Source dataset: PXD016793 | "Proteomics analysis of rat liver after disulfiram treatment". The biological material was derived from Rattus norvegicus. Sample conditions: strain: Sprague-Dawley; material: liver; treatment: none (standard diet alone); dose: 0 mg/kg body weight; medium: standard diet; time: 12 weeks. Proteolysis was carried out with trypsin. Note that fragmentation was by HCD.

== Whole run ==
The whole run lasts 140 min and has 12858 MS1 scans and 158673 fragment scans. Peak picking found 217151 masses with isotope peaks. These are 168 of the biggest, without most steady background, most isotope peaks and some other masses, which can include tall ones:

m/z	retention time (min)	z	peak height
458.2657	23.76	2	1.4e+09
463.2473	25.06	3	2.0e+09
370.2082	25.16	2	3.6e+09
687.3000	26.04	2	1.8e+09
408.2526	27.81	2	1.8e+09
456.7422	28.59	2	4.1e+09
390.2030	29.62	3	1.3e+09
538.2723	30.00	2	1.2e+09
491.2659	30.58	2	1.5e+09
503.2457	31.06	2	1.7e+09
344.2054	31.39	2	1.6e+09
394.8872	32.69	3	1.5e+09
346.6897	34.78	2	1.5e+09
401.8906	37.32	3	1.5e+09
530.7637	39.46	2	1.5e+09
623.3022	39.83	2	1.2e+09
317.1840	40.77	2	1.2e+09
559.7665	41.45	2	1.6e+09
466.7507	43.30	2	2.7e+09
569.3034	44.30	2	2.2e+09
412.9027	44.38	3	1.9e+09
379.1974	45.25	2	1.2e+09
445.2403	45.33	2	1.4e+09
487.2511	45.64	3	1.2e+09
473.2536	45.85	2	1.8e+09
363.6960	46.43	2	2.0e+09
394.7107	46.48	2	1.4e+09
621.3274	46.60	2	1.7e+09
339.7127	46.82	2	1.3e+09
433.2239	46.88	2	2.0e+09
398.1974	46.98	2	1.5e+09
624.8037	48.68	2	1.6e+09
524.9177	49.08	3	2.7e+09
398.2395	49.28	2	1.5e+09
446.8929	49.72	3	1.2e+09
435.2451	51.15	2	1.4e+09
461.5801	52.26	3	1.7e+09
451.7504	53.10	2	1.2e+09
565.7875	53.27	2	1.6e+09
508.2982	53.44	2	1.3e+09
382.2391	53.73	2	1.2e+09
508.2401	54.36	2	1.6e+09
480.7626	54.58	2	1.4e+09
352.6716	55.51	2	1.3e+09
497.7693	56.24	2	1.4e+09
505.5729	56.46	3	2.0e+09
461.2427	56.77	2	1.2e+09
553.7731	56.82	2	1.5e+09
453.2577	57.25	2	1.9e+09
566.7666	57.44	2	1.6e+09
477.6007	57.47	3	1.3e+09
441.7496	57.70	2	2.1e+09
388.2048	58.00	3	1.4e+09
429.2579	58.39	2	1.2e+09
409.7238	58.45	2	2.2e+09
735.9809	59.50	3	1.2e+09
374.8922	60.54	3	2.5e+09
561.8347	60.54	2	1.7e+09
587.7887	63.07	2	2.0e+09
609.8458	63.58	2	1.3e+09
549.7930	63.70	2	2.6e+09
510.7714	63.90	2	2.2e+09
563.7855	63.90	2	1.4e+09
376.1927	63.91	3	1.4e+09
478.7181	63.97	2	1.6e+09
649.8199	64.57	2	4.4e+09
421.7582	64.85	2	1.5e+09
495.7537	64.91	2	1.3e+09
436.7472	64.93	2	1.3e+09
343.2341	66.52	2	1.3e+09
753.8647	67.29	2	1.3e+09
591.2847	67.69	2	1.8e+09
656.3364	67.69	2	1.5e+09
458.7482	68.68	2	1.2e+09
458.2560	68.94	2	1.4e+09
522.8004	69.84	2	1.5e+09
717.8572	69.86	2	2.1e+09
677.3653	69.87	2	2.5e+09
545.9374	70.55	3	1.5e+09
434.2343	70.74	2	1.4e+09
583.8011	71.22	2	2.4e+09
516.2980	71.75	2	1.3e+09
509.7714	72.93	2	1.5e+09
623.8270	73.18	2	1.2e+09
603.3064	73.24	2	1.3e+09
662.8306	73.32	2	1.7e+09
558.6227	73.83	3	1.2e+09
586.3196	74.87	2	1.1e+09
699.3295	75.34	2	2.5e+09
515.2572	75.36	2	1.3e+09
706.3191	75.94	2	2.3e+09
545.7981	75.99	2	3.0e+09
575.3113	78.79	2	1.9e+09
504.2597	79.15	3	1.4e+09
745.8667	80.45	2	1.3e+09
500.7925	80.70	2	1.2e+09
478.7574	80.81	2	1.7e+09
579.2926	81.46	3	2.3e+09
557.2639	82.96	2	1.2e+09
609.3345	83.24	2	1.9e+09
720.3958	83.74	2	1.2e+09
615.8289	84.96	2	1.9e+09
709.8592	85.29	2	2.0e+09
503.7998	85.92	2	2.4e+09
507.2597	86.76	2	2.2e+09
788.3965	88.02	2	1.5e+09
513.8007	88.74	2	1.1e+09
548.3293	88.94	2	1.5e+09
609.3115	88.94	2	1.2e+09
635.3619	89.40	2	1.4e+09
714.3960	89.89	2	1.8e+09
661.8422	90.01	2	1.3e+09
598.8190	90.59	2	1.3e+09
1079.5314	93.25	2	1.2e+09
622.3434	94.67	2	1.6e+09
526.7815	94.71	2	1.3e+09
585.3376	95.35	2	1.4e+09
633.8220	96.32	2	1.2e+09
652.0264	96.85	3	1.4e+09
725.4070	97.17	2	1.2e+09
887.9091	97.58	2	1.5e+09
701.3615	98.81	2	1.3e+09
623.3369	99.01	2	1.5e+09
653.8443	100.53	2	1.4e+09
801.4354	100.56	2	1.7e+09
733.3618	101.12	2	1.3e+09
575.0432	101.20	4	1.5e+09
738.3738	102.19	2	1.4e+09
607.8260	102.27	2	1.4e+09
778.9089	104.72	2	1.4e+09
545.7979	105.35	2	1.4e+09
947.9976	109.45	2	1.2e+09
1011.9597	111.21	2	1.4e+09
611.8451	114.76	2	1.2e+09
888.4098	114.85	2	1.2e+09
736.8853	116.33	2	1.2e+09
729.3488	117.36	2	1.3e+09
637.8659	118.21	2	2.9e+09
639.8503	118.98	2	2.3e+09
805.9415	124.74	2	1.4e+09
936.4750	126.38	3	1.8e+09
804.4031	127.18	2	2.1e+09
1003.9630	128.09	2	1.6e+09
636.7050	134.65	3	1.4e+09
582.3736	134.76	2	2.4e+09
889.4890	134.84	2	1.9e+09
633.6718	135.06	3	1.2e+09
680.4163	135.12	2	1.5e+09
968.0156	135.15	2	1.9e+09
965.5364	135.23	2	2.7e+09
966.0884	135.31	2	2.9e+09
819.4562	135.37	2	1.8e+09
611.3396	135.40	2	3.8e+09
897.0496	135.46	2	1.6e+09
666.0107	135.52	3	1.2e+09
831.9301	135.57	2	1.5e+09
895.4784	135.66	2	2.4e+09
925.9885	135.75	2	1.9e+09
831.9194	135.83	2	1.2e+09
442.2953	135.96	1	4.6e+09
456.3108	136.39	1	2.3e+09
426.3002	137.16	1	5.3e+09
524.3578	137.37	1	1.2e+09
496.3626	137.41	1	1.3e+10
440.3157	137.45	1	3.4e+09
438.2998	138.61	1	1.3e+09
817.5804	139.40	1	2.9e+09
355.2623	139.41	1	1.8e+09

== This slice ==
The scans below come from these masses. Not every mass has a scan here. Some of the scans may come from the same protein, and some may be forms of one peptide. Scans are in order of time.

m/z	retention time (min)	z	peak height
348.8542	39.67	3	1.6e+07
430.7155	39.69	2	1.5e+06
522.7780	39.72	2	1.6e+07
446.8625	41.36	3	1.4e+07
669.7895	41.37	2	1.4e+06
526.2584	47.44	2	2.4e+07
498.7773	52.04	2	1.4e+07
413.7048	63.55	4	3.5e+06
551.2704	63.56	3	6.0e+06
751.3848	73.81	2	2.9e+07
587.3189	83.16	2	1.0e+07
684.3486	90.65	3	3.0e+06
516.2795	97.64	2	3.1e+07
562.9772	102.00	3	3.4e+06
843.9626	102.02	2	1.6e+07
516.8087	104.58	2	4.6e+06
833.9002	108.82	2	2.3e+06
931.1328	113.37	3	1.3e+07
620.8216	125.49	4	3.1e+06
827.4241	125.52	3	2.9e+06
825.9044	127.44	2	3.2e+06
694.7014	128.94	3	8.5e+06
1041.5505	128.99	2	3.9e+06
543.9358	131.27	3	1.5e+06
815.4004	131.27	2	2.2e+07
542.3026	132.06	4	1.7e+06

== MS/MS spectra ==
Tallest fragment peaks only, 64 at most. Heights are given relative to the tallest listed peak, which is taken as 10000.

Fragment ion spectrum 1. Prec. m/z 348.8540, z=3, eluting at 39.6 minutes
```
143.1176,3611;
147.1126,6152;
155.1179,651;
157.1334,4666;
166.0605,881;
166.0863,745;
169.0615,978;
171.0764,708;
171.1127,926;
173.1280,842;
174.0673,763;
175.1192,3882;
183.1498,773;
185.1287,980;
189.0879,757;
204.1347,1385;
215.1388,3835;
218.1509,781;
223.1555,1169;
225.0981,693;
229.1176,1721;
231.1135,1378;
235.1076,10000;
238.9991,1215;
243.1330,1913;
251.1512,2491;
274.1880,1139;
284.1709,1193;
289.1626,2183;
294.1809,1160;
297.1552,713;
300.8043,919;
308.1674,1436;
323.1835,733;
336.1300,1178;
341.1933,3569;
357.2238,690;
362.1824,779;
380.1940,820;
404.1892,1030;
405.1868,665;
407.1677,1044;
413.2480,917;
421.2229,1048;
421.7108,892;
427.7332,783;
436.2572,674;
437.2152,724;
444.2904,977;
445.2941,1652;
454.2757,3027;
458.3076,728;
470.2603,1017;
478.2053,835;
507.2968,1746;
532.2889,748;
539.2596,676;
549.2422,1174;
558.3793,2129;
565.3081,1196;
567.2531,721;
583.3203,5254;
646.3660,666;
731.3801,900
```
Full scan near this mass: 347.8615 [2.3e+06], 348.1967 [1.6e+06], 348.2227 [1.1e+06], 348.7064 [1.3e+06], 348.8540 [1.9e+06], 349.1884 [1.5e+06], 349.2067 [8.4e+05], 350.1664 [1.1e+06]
Fragment matches: 147.1126 = y1; 294.1809 = y2; 436.2572 = y4; 507.2968 = y5; 731.3801 = y7; 185.1287 = b2; 421.7108 = y8-H2O^2; 157.1334 = a2
Sequence: ALESHAAAFK, probability 99%

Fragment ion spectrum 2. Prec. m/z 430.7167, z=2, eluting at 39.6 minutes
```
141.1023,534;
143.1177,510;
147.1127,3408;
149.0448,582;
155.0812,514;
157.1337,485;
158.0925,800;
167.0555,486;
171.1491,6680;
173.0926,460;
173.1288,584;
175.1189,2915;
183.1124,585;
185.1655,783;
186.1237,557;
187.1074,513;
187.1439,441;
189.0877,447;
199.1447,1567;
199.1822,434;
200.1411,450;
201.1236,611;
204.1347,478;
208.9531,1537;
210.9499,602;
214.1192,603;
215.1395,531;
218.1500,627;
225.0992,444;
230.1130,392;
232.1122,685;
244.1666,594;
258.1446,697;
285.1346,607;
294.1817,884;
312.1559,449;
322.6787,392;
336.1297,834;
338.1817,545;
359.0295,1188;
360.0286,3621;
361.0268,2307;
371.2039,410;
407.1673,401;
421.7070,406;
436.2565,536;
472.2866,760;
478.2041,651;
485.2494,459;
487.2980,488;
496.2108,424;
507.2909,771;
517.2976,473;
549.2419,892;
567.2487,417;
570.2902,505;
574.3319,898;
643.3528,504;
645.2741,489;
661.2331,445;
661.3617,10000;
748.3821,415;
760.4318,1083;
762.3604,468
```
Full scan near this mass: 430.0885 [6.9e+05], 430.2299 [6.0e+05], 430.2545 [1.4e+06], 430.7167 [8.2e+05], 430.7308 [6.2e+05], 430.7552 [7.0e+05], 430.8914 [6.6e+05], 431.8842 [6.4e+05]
Compared with scan 1, the neutral mass is about 184.12 Da lighter. The two peak together, so the shorter may have broken off the longer in the ion source. Shared peaks include scan 1's y1, y2, y4 and y5.
Fragment matches: 147.1127 = y1; 294.1817 = y2; 436.2565 = y4; 507.2909 = y5; 322.6787 = y6^2; 496.2108 = b5; 567.2487 = b6; 336.1297 = b3-H2O; 407.1673 = b4-H2O; 478.2041 = b5-H2O; 549.2419 = b6-H2O; 189.0877 = a2; 421.7070 = prec-H2O^2
Sequence: ESHAAAFK, probability 99%

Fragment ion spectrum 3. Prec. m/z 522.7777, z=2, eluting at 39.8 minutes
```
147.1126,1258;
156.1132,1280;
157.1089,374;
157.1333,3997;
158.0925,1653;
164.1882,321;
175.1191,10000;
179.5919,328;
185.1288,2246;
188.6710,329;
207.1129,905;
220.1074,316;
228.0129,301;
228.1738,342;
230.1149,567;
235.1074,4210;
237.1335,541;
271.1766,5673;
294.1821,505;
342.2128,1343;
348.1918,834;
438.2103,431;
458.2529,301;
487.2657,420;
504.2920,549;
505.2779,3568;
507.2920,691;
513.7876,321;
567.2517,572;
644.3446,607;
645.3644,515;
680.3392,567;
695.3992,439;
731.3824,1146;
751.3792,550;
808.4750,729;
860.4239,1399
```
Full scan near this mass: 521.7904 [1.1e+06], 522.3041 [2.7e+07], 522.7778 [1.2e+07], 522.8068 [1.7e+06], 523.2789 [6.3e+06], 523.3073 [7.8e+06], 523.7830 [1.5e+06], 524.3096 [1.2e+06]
The same neutral mass as scan 1, in a different charge state and at about the same time. Shared peaks include scan 1's b2, y1, y2, y5 and y7.
Fragment matches: 147.1126 = y1; 294.1821 = y2; 507.2920 = y5; 644.3446 = y6; 731.3824 = y7; 860.4239 = y8; 487.2657 = y9^2; 185.1288 = b2; 680.3392 = b7; 751.3792 = b8; 348.1918 = y3-NH3; 157.1333 = a2
Sequence: ALESHAAAFK, probability 99%

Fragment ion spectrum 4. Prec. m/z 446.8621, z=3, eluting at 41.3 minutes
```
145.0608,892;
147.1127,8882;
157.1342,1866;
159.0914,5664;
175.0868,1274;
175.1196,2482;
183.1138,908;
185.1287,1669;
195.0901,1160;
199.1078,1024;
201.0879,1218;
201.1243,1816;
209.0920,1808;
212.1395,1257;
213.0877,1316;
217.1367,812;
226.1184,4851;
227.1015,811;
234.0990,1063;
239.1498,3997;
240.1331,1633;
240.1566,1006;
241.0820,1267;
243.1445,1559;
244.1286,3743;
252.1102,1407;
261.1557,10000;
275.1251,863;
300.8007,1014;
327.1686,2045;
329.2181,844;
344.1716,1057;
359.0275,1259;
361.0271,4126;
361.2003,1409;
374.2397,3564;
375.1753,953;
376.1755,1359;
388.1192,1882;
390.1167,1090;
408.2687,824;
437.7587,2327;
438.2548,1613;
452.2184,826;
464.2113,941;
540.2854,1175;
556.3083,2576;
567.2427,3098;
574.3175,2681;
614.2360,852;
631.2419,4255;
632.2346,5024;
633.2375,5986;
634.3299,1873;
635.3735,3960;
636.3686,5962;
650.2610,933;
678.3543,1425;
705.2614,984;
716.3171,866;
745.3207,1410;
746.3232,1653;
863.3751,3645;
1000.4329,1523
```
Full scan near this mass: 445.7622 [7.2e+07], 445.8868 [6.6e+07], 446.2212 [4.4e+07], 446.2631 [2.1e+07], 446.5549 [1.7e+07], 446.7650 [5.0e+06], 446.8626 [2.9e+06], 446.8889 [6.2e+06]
Fragment matches: 175.1196 = y1; 361.2003 = y2; 375.1753 = y5^2; 863.3751 = y7; 1000.4329 = y8; 145.0608 = b2; 705.2614 = b8; 344.1716 = y2-NH3; 159.0914 = immonium W
Sequence: SGGHHGGDWSWR, probability 90%

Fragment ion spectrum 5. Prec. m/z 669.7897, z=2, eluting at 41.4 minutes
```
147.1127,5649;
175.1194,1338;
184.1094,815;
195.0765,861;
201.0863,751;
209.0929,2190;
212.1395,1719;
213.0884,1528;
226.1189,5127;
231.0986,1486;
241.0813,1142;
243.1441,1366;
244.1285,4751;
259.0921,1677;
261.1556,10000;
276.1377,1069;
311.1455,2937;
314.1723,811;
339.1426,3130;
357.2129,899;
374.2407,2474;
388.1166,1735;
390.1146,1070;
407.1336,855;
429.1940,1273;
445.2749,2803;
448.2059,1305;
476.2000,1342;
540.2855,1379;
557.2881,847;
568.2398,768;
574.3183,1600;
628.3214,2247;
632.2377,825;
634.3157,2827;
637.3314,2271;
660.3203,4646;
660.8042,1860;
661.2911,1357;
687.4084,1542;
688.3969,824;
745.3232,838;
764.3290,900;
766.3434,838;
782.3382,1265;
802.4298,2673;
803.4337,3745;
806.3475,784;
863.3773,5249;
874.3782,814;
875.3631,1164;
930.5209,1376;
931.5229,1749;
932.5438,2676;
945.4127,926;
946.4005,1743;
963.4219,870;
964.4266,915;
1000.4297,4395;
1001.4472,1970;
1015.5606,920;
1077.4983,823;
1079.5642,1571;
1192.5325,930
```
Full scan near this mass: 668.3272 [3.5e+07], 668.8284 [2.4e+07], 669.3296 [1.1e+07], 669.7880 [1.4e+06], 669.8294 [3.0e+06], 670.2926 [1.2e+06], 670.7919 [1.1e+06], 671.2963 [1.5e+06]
The same neutral mass as scan 4, in a different charge state and at about the same time. Shared peaks include that scan's y1, y7 and y8.
Fragment matches: 175.1194 = y1; 634.3157 = y4; 806.3475 = y6; 863.3773 = y7; 1000.4297 = y8; 339.1426 = b4; 476.2000 = b5; 311.1455 = a4; 448.2059 = a5
Sequence: SGGHHGGDWSWR, probability 90%
Probably co-isolated: EEM(ox)KDIEALNK, charge 2, m/z 668.32; its peaks: 147.1127 = y1; 259.0921 = b2; 261.1556 = y2; 374.2407 = y3; 445.2749 = y4; 574.3183 = y5; 687.4084 = y6; 802.4298 = y7; 930.5209 = y8

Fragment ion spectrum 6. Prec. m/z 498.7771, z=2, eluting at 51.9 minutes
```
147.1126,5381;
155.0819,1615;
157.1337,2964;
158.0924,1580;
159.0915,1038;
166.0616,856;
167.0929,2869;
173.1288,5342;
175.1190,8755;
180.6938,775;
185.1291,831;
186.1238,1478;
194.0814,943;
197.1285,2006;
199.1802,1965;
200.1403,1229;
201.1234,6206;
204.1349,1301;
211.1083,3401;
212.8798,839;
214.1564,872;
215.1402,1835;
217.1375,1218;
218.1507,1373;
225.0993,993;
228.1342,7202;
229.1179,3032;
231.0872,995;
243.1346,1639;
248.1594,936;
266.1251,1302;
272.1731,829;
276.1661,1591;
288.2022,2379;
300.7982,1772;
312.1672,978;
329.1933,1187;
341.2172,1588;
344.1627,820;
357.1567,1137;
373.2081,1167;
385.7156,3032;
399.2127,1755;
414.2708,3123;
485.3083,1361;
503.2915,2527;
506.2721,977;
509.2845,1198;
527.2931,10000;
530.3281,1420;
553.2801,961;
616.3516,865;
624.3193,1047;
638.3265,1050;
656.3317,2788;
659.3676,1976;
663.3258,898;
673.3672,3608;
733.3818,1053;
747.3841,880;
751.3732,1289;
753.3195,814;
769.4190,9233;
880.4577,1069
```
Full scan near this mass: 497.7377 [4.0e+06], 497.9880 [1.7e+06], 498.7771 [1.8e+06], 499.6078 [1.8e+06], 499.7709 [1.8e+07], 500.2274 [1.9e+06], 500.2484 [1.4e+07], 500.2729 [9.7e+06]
Fragment matches: 175.1190 = y1; 329.1933 = y3; 527.2931 = y5; 656.3317 = y6; 769.4190 = y7; 228.1342 = b2; 341.2172 = b3; 158.0924 = y1-NH3; 312.1672 = y3-NH3; 509.2845 = y5-H2O; 638.3265 = y6-H2O; 880.4577 = y8-NH3; 211.1083 = b2-NH3; 200.1403 = a2
Sequence: VQLEPTPGR, probability 98%

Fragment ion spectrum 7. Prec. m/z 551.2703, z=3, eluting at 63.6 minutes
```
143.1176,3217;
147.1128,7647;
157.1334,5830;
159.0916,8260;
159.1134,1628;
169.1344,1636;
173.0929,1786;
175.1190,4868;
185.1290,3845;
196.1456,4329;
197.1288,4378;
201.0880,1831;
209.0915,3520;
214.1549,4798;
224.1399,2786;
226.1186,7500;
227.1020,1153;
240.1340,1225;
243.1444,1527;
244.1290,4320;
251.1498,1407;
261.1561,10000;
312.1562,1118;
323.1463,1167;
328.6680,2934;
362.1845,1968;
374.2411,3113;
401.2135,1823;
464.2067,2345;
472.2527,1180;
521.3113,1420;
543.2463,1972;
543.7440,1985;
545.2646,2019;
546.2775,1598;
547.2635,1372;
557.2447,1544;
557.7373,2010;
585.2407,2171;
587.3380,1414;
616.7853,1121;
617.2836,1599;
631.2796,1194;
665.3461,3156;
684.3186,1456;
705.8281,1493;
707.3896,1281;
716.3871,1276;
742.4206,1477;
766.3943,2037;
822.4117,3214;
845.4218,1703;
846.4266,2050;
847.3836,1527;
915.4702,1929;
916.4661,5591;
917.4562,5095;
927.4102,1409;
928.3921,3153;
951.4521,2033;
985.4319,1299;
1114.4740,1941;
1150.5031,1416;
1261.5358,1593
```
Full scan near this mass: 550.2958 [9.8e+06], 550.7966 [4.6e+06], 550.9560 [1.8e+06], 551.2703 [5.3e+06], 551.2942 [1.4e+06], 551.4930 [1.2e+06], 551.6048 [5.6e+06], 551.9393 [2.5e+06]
Fragment matches: 147.1128 = y1; 261.1561 = y2; 374.2411 = y3; 521.3113 = y4; 707.3896 = y5; 822.4117 = y6; 951.4521 = y7; 705.8281 = y11^2; 243.1444 = y2-H2O; 244.1290 = y2-NH3; 224.1399 = b2-H2O; 362.1845 = b3-NH3; 546.2775 = b5-H2O; 547.2635 = b5-NH3; 684.3186 = b6-NH3; 927.4102 = b8-H2O; 928.3921 = b8-NH3; 464.2067 = b8-H2O^2; 1114.4740 = b9-NH3; 557.2447 = b9-H2O^2; 557.7373 = b9-NH3^2; 1261.5358 = b10-NH3; 631.2796 = b10-NH3^2; 214.1549 = a2; 545.2646 = prec-H2O^3; 251.1498 = internal LH; 323.1463 = internal HGQ; 159.0916 = immonium W
Sequence: QLHGQHEDWFINK, probability 99%

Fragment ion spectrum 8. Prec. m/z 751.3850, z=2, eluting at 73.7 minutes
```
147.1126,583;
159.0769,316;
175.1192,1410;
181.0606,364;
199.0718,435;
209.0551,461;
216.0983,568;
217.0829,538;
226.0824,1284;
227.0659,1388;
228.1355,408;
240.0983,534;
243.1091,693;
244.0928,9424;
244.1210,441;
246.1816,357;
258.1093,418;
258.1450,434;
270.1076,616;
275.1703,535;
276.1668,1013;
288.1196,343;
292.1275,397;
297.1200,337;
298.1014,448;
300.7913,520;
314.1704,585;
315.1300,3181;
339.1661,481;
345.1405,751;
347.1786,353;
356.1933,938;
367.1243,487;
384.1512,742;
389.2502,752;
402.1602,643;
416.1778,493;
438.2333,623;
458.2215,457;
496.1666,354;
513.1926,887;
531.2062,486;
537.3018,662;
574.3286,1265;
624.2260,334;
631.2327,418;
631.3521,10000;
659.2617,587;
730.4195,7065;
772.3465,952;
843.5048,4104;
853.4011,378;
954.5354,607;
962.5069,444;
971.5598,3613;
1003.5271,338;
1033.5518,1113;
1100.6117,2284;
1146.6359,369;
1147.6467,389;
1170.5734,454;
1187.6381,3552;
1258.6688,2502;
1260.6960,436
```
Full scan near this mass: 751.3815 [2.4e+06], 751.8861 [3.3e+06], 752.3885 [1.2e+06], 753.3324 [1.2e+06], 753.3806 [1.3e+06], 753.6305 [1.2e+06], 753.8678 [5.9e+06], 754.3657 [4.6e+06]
Fragment matches: 175.1192 = y1; 276.1668 = y2; 389.2502 = y3; 574.3286 = y5; 631.3521 = y6; 730.4195 = y7; 843.5048 = y8; 971.5598 = y9; 1100.6117 = y10; 1187.6381 = y11; 1258.6688 = y12; 244.0928 = b2; 315.1300 = b3; 402.1602 = b4; 531.2062 = b5; 659.2617 = b6; 772.3465 = b7; 954.5354 = y9-NH3; 226.0824 = b2-H2O; 227.0659 = b2-NH3; 297.1200 = b3-H2O; 298.1014 = b3-NH3; 384.1512 = b4-H2O; 513.1926 = b5-H2O; 853.4011 = b8-H2O; 216.0983 = a2; 159.0769 = internal AS; 199.0718 = internal SE-H2O; 217.0829 = internal SE; 240.0983 = internal EQ-H2O; 243.1091 = internal GGQ; 258.1093 = internal EQ; 270.1076 = internal ASE-H2O; 288.1196 = internal ASE; 345.1405 = internal SEQ; 356.1933 = internal GGQL; 416.1778 = internal QASE; 458.2215 = internal SEQL
Sequence: DQASEQLVGGQLTR, probability 99%

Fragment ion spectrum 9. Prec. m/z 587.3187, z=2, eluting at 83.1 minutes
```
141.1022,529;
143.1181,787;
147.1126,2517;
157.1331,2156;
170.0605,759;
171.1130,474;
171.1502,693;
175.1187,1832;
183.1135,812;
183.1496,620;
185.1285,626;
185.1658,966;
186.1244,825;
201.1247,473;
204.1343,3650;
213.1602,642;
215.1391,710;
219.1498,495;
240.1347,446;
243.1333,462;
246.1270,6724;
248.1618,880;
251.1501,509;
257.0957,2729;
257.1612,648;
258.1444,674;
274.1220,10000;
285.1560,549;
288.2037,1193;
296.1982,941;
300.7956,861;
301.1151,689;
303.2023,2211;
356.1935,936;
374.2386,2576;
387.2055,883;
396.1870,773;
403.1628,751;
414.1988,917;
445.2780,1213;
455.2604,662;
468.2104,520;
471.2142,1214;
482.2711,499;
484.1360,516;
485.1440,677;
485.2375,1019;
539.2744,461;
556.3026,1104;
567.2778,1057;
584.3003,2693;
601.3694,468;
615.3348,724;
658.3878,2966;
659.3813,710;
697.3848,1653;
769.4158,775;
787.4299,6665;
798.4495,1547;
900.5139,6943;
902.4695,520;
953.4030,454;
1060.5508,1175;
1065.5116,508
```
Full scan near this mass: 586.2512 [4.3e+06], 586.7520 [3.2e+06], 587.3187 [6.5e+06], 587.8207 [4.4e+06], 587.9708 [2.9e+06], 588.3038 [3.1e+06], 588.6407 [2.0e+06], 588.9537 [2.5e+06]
Fragment matches: 147.1126 = y1; 204.1343 = y2; 303.2023 = y3; 374.2386 = y4; 601.3694 = y6; 658.3878 = y7; 787.4299 = y8; 900.5139 = y9; 1060.5508 = y10; 274.1220 = b2; 387.2055 = b3; 186.1244 = y2-H2O; 769.4158 = y8-H2O; 246.1270 = a2; 143.1181 = internal AV-CO; 157.1331 = internal IA-CO; 171.1130 = internal AV; 185.1285 = internal IA; 215.1391 = internal IE-CO; 243.1333 = internal IE; 285.1560 = internal GNI; 301.1151 = internal EGN; 356.1935 = internal GNIA; 403.1628 = internal C(cam)IE; 414.1988 = internal IEGN
Sequence: LC(cam)IEGNIAVGK, probability 99%

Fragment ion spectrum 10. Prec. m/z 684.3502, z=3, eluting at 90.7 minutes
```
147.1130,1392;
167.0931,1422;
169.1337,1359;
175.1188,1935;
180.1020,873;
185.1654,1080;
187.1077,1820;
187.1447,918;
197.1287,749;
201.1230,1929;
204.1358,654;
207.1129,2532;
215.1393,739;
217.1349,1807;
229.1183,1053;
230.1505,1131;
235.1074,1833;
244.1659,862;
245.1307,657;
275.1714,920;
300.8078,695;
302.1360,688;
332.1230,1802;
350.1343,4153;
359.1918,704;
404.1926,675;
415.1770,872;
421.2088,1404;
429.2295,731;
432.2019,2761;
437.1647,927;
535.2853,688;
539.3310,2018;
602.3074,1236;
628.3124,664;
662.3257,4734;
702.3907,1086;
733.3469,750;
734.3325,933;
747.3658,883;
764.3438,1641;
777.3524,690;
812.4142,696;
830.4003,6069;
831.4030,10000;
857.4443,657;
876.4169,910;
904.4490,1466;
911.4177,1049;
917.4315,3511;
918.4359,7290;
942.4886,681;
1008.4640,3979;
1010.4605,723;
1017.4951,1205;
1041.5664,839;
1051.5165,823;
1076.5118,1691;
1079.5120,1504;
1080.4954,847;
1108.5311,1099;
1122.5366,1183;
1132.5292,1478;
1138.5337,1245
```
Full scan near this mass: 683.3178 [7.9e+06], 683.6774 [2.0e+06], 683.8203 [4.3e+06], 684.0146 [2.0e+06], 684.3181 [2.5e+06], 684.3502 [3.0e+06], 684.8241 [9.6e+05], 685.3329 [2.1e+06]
Fragment matches: 147.1130 = y1; 204.1358 = y2; 275.1714 = y3; 764.3438 = y8; 911.4177 = y9; 1008.4640 = y10; 1079.5120 = y11; 230.1505 = b2; 359.1918 = b3; 180.1020 = b3^2; 857.4443 = b7; 429.2295 = b7^2; 1041.5664 = b9; 187.1077 = y2-NH3; 602.3074 = b5-NH3; 702.3907 = b6-H2O
Sequence: TKEIFTHLAPFSEASDAGK via the M+2 peak, probability 99%

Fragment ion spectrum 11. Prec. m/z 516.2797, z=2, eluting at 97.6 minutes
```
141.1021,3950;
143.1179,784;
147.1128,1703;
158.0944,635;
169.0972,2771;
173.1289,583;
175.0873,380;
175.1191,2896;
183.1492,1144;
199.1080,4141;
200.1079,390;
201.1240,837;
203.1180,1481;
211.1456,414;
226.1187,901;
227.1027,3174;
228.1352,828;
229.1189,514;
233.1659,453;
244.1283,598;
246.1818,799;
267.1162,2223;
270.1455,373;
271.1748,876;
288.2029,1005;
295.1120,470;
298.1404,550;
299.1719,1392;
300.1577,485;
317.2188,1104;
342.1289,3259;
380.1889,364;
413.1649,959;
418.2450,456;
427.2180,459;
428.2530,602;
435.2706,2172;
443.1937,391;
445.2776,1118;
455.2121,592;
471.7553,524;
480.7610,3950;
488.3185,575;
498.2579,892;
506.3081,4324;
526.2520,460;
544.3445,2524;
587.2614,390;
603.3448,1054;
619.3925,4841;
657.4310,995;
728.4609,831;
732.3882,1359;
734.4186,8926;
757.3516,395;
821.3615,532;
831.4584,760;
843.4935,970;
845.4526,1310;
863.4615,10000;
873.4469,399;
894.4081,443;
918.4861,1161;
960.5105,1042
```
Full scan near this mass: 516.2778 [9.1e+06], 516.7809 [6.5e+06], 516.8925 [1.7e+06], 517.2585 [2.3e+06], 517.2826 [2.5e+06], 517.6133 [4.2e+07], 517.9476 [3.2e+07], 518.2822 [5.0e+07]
Fragment matches: 175.1191 = y1; 288.2029 = y2; 435.2706 = y3; 506.3081 = y4; 619.3925 = y5; 734.4186 = y6; 863.4615 = y7; 960.5105 = y8; 480.7610 = y8^2; 169.0972 = b2; 298.1404 = b3; 413.1649 = b4; 526.2520 = b5; 158.0944 = y1-NH3; 271.1748 = y2-NH3; 418.2450 = y3-NH3; 845.4526 = y7-H2O; 471.7553 = y8-H2O^2; 141.1021 = a2; 270.1455 = a3; 498.2579 = a5; 199.1080 = internal PE-CO; 201.1240 = internal DL-CO; 227.1027 = internal PE; 229.1189 = internal DL; 300.1577 = internal DLA; 342.1289 = internal PED; 445.2776 = internal LAFL; 455.2121 = internal PEDL
Sequence: APEDLAFLR, probability 99%

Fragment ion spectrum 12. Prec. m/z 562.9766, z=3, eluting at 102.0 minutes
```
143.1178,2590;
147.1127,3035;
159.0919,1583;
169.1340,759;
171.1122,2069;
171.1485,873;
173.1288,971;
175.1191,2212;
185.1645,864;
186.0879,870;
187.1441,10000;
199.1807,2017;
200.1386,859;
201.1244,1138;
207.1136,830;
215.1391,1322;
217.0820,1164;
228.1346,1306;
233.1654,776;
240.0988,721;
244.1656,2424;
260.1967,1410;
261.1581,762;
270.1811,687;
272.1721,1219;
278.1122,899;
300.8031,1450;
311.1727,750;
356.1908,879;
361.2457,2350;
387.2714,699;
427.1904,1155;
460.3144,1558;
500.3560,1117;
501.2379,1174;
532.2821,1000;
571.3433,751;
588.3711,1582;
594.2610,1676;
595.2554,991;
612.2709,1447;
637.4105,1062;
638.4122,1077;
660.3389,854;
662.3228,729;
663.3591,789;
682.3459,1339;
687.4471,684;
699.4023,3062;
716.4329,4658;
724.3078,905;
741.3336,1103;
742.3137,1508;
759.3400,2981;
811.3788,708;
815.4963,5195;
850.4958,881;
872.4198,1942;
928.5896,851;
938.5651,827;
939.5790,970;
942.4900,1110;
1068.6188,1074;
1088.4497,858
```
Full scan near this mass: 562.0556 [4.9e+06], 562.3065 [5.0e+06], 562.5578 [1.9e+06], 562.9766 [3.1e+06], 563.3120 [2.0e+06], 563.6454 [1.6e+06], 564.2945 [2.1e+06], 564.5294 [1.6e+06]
Fragment matches: 147.1127 = y1; 260.1967 = y2; 361.2457 = y3; 460.3144 = y4; 588.3711 = y5; 716.4329 = y6; 815.4963 = y7; 928.5896 = y8; 427.1904 = b5; 612.2709 = b7; 759.3400 = b8; 872.4198 = b9; 571.3433 = y5-NH3; 699.4023 = y6-NH3; 594.2610 = b7-H2O; 595.2554 = b7-NH3; 741.3336 = b8-H2O; 742.3137 = b8-NH3; 356.1908 = internal VQQ
Sequence: GPSGQGQFLVQQVTLK, probability 99%

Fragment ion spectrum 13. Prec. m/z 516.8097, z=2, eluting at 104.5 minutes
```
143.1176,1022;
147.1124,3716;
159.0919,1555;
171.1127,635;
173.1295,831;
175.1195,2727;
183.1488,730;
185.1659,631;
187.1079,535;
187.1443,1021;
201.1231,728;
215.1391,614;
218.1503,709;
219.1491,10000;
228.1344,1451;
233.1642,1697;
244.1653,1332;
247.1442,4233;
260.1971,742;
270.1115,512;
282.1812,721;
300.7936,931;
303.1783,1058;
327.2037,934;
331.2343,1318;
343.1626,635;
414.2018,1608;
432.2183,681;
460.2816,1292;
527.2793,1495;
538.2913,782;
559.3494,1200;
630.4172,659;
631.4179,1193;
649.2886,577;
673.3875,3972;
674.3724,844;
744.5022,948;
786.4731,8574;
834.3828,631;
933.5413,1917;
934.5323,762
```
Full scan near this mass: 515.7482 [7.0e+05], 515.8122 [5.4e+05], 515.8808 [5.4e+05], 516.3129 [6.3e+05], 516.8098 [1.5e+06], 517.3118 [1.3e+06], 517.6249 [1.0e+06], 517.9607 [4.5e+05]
Fragment matches: 147.1124 = y1; 260.1971 = y2; 331.2343 = y3; 460.2816 = y4; 559.3494 = y5; 673.3875 = y6; 786.4731 = y7; 933.5413 = y8; 247.1442 = b2; 219.1491 = a2; 228.1344 = internal LN; 327.2037 = internal LNV; 343.1626 = internal NVE; 414.2018 = internal NVEA
Sequence: VFLNVEALK, probability 99%

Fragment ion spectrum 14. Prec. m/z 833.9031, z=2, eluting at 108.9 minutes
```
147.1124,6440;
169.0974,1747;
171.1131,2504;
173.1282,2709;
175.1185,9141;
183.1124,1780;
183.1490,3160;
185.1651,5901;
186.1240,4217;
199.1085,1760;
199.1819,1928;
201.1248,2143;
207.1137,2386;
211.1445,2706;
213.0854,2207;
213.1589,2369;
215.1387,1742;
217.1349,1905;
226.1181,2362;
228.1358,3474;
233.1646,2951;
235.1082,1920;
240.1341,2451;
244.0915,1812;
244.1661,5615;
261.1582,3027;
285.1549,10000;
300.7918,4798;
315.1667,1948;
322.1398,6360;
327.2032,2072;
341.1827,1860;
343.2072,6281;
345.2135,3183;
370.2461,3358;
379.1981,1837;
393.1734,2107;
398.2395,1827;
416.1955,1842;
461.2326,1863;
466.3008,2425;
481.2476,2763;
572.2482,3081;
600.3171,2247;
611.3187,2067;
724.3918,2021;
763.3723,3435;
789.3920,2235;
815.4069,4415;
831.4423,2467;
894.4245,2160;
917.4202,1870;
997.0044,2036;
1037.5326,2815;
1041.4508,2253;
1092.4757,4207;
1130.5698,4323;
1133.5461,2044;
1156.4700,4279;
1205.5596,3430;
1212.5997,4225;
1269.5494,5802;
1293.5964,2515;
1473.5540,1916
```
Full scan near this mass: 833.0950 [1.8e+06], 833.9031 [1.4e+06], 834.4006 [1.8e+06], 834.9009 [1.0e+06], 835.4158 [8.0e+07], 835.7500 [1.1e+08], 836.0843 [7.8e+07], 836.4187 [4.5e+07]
Fragment matches: 175.1185 = y1; 343.2072 = y3; 600.3171 = y5; 763.3723 = y6; 894.4245 = y7; 1041.4508 = y8; 1156.4700 = y9; 1269.5494 = y10; 171.1131 = b2; 285.1549 = b3; 398.2395 = b4; 1092.4757 = y9-CH4SO; 1205.5596 = y10-CH4SO; 370.2461 = a4
Sequence: LGNLLDM(ox)MYQEPAR, probability 80%; else LGNLLDMM(ox)YQEPAR, probability 15%
Localization is not certain.

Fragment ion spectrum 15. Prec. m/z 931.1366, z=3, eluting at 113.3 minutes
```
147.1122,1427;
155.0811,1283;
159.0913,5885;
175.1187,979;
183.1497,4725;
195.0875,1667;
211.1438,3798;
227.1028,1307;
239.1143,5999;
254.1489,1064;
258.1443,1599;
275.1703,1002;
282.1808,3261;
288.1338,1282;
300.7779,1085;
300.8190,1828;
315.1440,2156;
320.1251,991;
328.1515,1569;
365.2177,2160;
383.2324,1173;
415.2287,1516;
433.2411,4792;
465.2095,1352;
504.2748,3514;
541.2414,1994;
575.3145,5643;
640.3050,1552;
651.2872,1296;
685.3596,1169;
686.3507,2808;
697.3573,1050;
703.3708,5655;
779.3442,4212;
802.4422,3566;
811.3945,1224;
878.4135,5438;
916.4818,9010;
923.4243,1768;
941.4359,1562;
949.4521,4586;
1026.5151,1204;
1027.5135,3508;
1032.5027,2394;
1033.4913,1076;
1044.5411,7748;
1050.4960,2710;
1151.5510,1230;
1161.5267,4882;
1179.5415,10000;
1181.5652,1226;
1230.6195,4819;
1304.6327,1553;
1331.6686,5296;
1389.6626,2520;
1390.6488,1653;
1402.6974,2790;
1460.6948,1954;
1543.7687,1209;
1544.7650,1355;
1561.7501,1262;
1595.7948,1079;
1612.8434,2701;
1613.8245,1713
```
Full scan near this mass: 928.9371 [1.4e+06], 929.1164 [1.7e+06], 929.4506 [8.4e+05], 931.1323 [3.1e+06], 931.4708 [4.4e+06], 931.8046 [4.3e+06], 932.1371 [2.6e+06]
Fragment matches: 147.1122 = y1; 275.1703 = y2; 433.2411 = y4; 504.2748 = y5; 575.3145 = y6; 703.3708 = y7; 802.4422 = y8; 916.4818 = y9; 1044.5411 = y10; 1230.6195 = y11; 1331.6686 = y12; 1402.6974 = y13; 1612.8434 = y15; 239.1143 = b2; 465.2095 = b4; 651.2872 = b5; 779.3442 = b6; 878.4135 = b7; 949.4521 = b8; 1050.4960 = b9; 1179.5415 = b10; 1389.6626 = b12; 1561.7501 = b14; 258.1443 = y2-NH3; 415.2287 = y4-H2O; 685.3596 = y7-H2O; 686.3507 = y7-NH3; 1027.5135 = y10-NH3; 1161.5267 = b10-H2O; 1151.5510 = a10; 183.1497 = internal PI-CO; 211.1438 = internal PI; 227.1028 = internal PE; 282.1808 = internal PIA; 288.1338 = internal TW; 315.1440 = internal WQ; 328.1515 = internal TEP; 541.2414 = internal PEWQ; 640.3050 = internal PEWQV; 159.0913 = immonium W
Sequence: THPEWQVATEPIATWQNVQAAGTQK, probability 99%

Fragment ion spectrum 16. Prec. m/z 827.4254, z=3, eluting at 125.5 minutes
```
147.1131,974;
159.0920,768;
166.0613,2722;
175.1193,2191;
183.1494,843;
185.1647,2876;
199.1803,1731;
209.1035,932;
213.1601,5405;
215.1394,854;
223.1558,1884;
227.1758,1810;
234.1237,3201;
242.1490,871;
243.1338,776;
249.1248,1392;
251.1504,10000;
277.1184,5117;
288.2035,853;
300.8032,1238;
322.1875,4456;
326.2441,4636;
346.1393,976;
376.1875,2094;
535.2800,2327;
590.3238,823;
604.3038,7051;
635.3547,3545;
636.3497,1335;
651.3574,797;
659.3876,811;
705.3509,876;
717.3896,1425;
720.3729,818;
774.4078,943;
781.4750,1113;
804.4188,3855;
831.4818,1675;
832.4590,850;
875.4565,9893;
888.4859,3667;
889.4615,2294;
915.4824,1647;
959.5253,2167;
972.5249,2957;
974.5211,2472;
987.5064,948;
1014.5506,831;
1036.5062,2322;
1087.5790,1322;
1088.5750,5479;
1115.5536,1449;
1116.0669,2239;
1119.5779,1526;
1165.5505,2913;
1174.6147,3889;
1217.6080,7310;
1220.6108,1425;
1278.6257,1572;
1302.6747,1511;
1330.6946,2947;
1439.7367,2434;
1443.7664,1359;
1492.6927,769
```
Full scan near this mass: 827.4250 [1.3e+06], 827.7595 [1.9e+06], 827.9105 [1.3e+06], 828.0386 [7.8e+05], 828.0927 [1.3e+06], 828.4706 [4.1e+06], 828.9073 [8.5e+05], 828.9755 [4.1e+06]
Fragment matches: 175.1193 = y1; 635.3547 = y5; 831.4818 = y7; 888.4859 = y8; 959.5253 = y9; 1087.5790 = y10; 1174.6147 = y11; 1302.6747 = y12; 1439.7367 = y13; 720.3729 = y13^2; 1115.5536 = y19^2; 251.1504 = b2; 322.1875 = b3; 717.3896 = y6-NH3; 223.1558 = a2; 159.0920 = immonium W
Sequence: LHAWFSWLHQSQAGPVPLSYR, probability 99%
Probably co-isolated: FEVIEFDDGAGSVLR, charge 2, m/z 827.41; its peaks: 277.1184 = b2; 288.2035 = y2; 376.1875 = b3; 774.4078 = y8; 1036.5062 = y10; 1165.5505 = y11; 1278.6257 = y12

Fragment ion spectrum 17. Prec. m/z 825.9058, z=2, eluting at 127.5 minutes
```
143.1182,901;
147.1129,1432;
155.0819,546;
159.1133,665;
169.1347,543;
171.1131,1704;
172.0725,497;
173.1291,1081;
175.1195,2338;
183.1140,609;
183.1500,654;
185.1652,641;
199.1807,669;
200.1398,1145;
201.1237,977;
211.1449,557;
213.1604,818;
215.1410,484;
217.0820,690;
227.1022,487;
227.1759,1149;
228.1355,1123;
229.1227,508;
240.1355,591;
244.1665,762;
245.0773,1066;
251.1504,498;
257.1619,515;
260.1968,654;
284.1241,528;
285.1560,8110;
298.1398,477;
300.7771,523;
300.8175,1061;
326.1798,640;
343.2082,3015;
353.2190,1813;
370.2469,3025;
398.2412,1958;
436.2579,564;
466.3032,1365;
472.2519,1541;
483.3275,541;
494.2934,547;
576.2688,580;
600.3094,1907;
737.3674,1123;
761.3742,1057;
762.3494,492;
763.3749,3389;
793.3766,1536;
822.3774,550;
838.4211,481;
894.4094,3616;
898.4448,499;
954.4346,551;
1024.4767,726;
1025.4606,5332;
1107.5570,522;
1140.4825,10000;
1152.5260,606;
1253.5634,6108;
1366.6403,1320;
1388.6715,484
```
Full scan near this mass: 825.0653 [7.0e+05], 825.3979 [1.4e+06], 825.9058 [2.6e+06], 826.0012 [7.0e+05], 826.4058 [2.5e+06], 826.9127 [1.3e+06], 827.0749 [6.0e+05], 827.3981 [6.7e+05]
Fragment matches: 175.1195 = y1; 343.2082 = y3; 472.2519 = y4; 600.3094 = y5; 763.3749 = y6; 894.4094 = y7; 1025.4606 = y8; 1140.4825 = y9; 1253.5634 = y10; 1366.6403 = y11; 171.1131 = b2; 285.1560 = b3; 398.2412 = b4; 326.1798 = y3-NH3; 494.2934 = b5-NH3; 143.1182 = a2; 257.1619 = a3; 370.2469 = a4; 172.0725 = internal GN; 199.1807 = internal LL-CO; 200.1398 = internal NL-CO; 227.1022 = internal EP; 227.1759 = internal LL; 228.1355 = internal NL; 298.1398 = internal EPA
Sequence: LGNLLDMMYQEPAR, probability 99%

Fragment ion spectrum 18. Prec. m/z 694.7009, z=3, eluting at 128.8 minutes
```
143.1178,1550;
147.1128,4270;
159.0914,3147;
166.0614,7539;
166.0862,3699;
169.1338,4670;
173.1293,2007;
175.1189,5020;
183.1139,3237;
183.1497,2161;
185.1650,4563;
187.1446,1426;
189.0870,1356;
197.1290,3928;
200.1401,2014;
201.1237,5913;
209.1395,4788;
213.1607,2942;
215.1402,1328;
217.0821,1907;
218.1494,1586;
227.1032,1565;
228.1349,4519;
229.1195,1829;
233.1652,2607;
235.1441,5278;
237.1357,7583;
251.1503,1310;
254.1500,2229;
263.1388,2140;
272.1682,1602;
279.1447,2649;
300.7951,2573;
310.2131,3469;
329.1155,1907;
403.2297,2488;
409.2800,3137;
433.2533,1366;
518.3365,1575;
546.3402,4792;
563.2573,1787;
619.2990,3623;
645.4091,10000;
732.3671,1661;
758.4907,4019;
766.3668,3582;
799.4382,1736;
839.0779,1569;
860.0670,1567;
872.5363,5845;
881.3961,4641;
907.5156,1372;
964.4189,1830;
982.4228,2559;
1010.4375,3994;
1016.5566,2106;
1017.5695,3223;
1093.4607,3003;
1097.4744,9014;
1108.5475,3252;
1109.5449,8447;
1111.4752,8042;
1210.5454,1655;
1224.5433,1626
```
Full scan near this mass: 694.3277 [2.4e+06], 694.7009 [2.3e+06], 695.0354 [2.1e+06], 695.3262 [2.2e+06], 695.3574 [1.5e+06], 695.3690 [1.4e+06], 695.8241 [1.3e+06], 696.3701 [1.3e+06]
Fragment matches: 147.1128 = y1; 218.1494 = y2; 403.2297 = y4; 619.2990 = y6; 766.3668 = y7; 881.3961 = y8; 1010.4375 = y9; 1097.4744 = y10; 1210.5454 = y11; 237.1357 = b2; 433.2533 = b4; 546.3402 = b5; 645.4091 = b6; 758.4907 = b7; 872.5363 = b8; 200.1401 = y2-H2O; 201.1237 = y2-NH3; 209.1395 = a2; 310.2131 = internal PVL; 409.2800 = internal VPVL
Sequence: HVPVLVLNISEDFSENAAK, probability 99%

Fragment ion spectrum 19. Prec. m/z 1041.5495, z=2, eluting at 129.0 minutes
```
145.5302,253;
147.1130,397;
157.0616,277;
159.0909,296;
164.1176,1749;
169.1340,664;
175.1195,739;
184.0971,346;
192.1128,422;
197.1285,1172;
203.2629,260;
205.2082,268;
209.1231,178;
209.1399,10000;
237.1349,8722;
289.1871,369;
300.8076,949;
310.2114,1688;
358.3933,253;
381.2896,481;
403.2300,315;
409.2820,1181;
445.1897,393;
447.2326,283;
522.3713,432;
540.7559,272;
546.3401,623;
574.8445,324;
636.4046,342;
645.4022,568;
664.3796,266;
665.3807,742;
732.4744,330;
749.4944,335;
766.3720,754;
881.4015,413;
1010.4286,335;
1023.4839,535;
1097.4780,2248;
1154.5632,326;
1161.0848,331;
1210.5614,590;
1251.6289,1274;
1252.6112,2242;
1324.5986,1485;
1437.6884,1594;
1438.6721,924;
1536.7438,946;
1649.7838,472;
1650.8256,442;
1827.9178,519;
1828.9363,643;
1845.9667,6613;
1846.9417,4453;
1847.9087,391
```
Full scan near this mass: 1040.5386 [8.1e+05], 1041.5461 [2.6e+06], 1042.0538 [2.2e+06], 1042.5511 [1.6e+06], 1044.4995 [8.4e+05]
The same neutral mass as scan 18, in a different charge state and at about the same time. The peaks in common include that scan's b5, b6, y1, y4, y7, y8, y10 and y11.
Fragment matches: 147.1130 = y1; 289.1871 = y3; 403.2300 = y4; 766.3720 = y7; 881.4015 = y8; 1097.4780 = y10; 1210.5614 = y11; 1324.5986 = y12; 1437.6884 = y13; 1536.7438 = y14; 1845.9667 = y17; 237.1349 = b2; 546.3401 = b5; 645.4022 = b6; 1828.9363 = y17-NH3; 1846.9417 = b17-H2O; 1847.9087 = b17-NH3; 209.1399 = a2; 169.1340 = internal VP-CO; 197.1285 = internal VP; 310.2114 = internal PVL; 409.2820 = internal VPVL; 445.1897 = internal ISED; 636.4046 = internal PVLVLN
Sequence: HVPVLVLNISEDFSENAAK, probability 98%

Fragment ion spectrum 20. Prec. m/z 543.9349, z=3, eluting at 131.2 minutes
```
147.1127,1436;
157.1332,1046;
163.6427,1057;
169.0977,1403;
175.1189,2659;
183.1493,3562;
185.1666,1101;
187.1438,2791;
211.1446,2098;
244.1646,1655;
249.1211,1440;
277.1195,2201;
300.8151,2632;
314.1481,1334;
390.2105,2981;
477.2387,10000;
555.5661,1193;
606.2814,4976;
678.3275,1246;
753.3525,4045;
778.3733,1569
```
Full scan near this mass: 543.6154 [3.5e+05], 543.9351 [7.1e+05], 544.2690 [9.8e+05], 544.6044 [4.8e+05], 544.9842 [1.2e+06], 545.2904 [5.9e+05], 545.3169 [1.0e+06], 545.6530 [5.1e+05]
Fragment matches: 175.1189 = y1; 390.2105 = y4; 477.2387 = y5; 606.2814 = y6; 753.3525 = y7; 169.0977 = b2; 778.3733 = b7; 249.1211 = internal EF-CO; 277.1195 = internal EF
Sequence: APFSVEFVFESGSAR, probability 99%

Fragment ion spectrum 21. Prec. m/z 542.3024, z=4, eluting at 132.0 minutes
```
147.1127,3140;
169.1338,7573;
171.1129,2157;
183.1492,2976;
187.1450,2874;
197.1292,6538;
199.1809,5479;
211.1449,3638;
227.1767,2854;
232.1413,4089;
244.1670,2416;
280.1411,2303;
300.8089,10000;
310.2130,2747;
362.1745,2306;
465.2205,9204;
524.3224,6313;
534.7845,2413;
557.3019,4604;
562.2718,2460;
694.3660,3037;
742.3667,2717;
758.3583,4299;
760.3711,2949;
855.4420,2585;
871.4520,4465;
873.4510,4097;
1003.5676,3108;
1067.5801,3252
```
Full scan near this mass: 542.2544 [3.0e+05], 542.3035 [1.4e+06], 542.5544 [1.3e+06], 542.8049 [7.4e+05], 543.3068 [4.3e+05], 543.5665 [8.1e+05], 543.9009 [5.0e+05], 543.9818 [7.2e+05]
Fragment matches: 232.1413 = y2; 758.3583 = y6; 871.4520 = y7; 1067.5801 = y9; 280.1411 = b3; 465.2205 = b5; 562.2718 = b6; 760.3711 = b8; 873.4510 = b9; 557.3019 = y5-CH4SO; 694.3660 = y6-CH4SO; 1003.5676 = y18-H2O^2; 742.3667 = b8-H2O; 855.4420 = b9-H2O; 310.2130 = internal LPV
Sequence: AAHANPPTLLLPVIHM(ox)LEGR, probability 90%

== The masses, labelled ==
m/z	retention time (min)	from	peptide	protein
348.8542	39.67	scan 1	ALESHAAAFK	Mogs
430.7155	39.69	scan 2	ESHAAAFK	Mogs
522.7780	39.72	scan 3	ALESHAAAFK	Mogs
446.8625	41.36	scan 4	SGGHHGGDWSWR	Mogs
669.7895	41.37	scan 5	SGGHHGGDWSWR	Mogs
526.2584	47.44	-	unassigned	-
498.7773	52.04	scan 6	VQLEPTPGR	Dguok
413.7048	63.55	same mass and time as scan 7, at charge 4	QLHGQHEDWFINK	Dguok
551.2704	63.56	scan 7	QLHGQHEDWFINK	Dguok
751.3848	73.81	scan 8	DQASEQLVGGQLTR	Mogs
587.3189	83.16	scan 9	LC(cam)IEGNIAVGK	Dguok
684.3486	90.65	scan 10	TKEIFTHLAPFSEASDAGK via the M+2 peak	Dennd10
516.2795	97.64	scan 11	APEDLAFLR	Mogs
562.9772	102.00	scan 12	GPSGQGQFLVQQVTLK	Mogs
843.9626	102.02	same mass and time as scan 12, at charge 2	GPSGQGQFLVQQVTLK	Mogs
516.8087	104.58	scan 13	VFLNVEALK	Dennd10
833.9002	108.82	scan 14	LGNLLDM(ox)MYQEPAR (site uncertain)	Dguok
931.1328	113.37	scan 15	THPEWQVATEPIATWQNVQAAGTQK	Dguok
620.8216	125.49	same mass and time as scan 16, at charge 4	LHAWFSWLHQSQAGPVPLSYR	Mogs
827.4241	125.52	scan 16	LHAWFSWLHQSQAGPVPLSYR	Mogs
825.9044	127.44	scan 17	LGNLLDMMYQEPAR	Dguok
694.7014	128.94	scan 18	HVPVLVLNISEDFSENAAK	Dguok
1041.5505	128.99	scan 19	HVPVLVLNISEDFSENAAK	Dguok
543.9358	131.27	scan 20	APFSVEFVFESGSAR	Mogs
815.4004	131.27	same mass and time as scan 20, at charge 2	APFSVEFVFESGSAR	Mogs
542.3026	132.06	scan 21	AAHANPPTLLLPVIHM(ox)LEGR	Mogs

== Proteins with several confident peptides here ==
- Scans 1, 2, 3, 4, 5, 8, 11, 12, 16, 20 and 21: 9 peptides of Mannosyl-oligosaccharide glucosidase (Mogs, O88941). These scans cover residues 175-186, 309-339, 343-366, 504-532 and 538-558 of its 834 residues.
- Scans 6, 7, 9, 14, 15, 17, 18 and 19: 6 peptides of Deoxyguanosine kinase (Dguok, D3ZDE4). These scans cover residues 41-51, 61-85, 92-105, 121-129, 277-289 and 300-318 of its 334 residues.
- Scans 10 and 13: 2 peptides of DENN domain containing 10 (Dennd10, A0ABK0LUV8). These scans cover residues 325-352 of its 418 residues.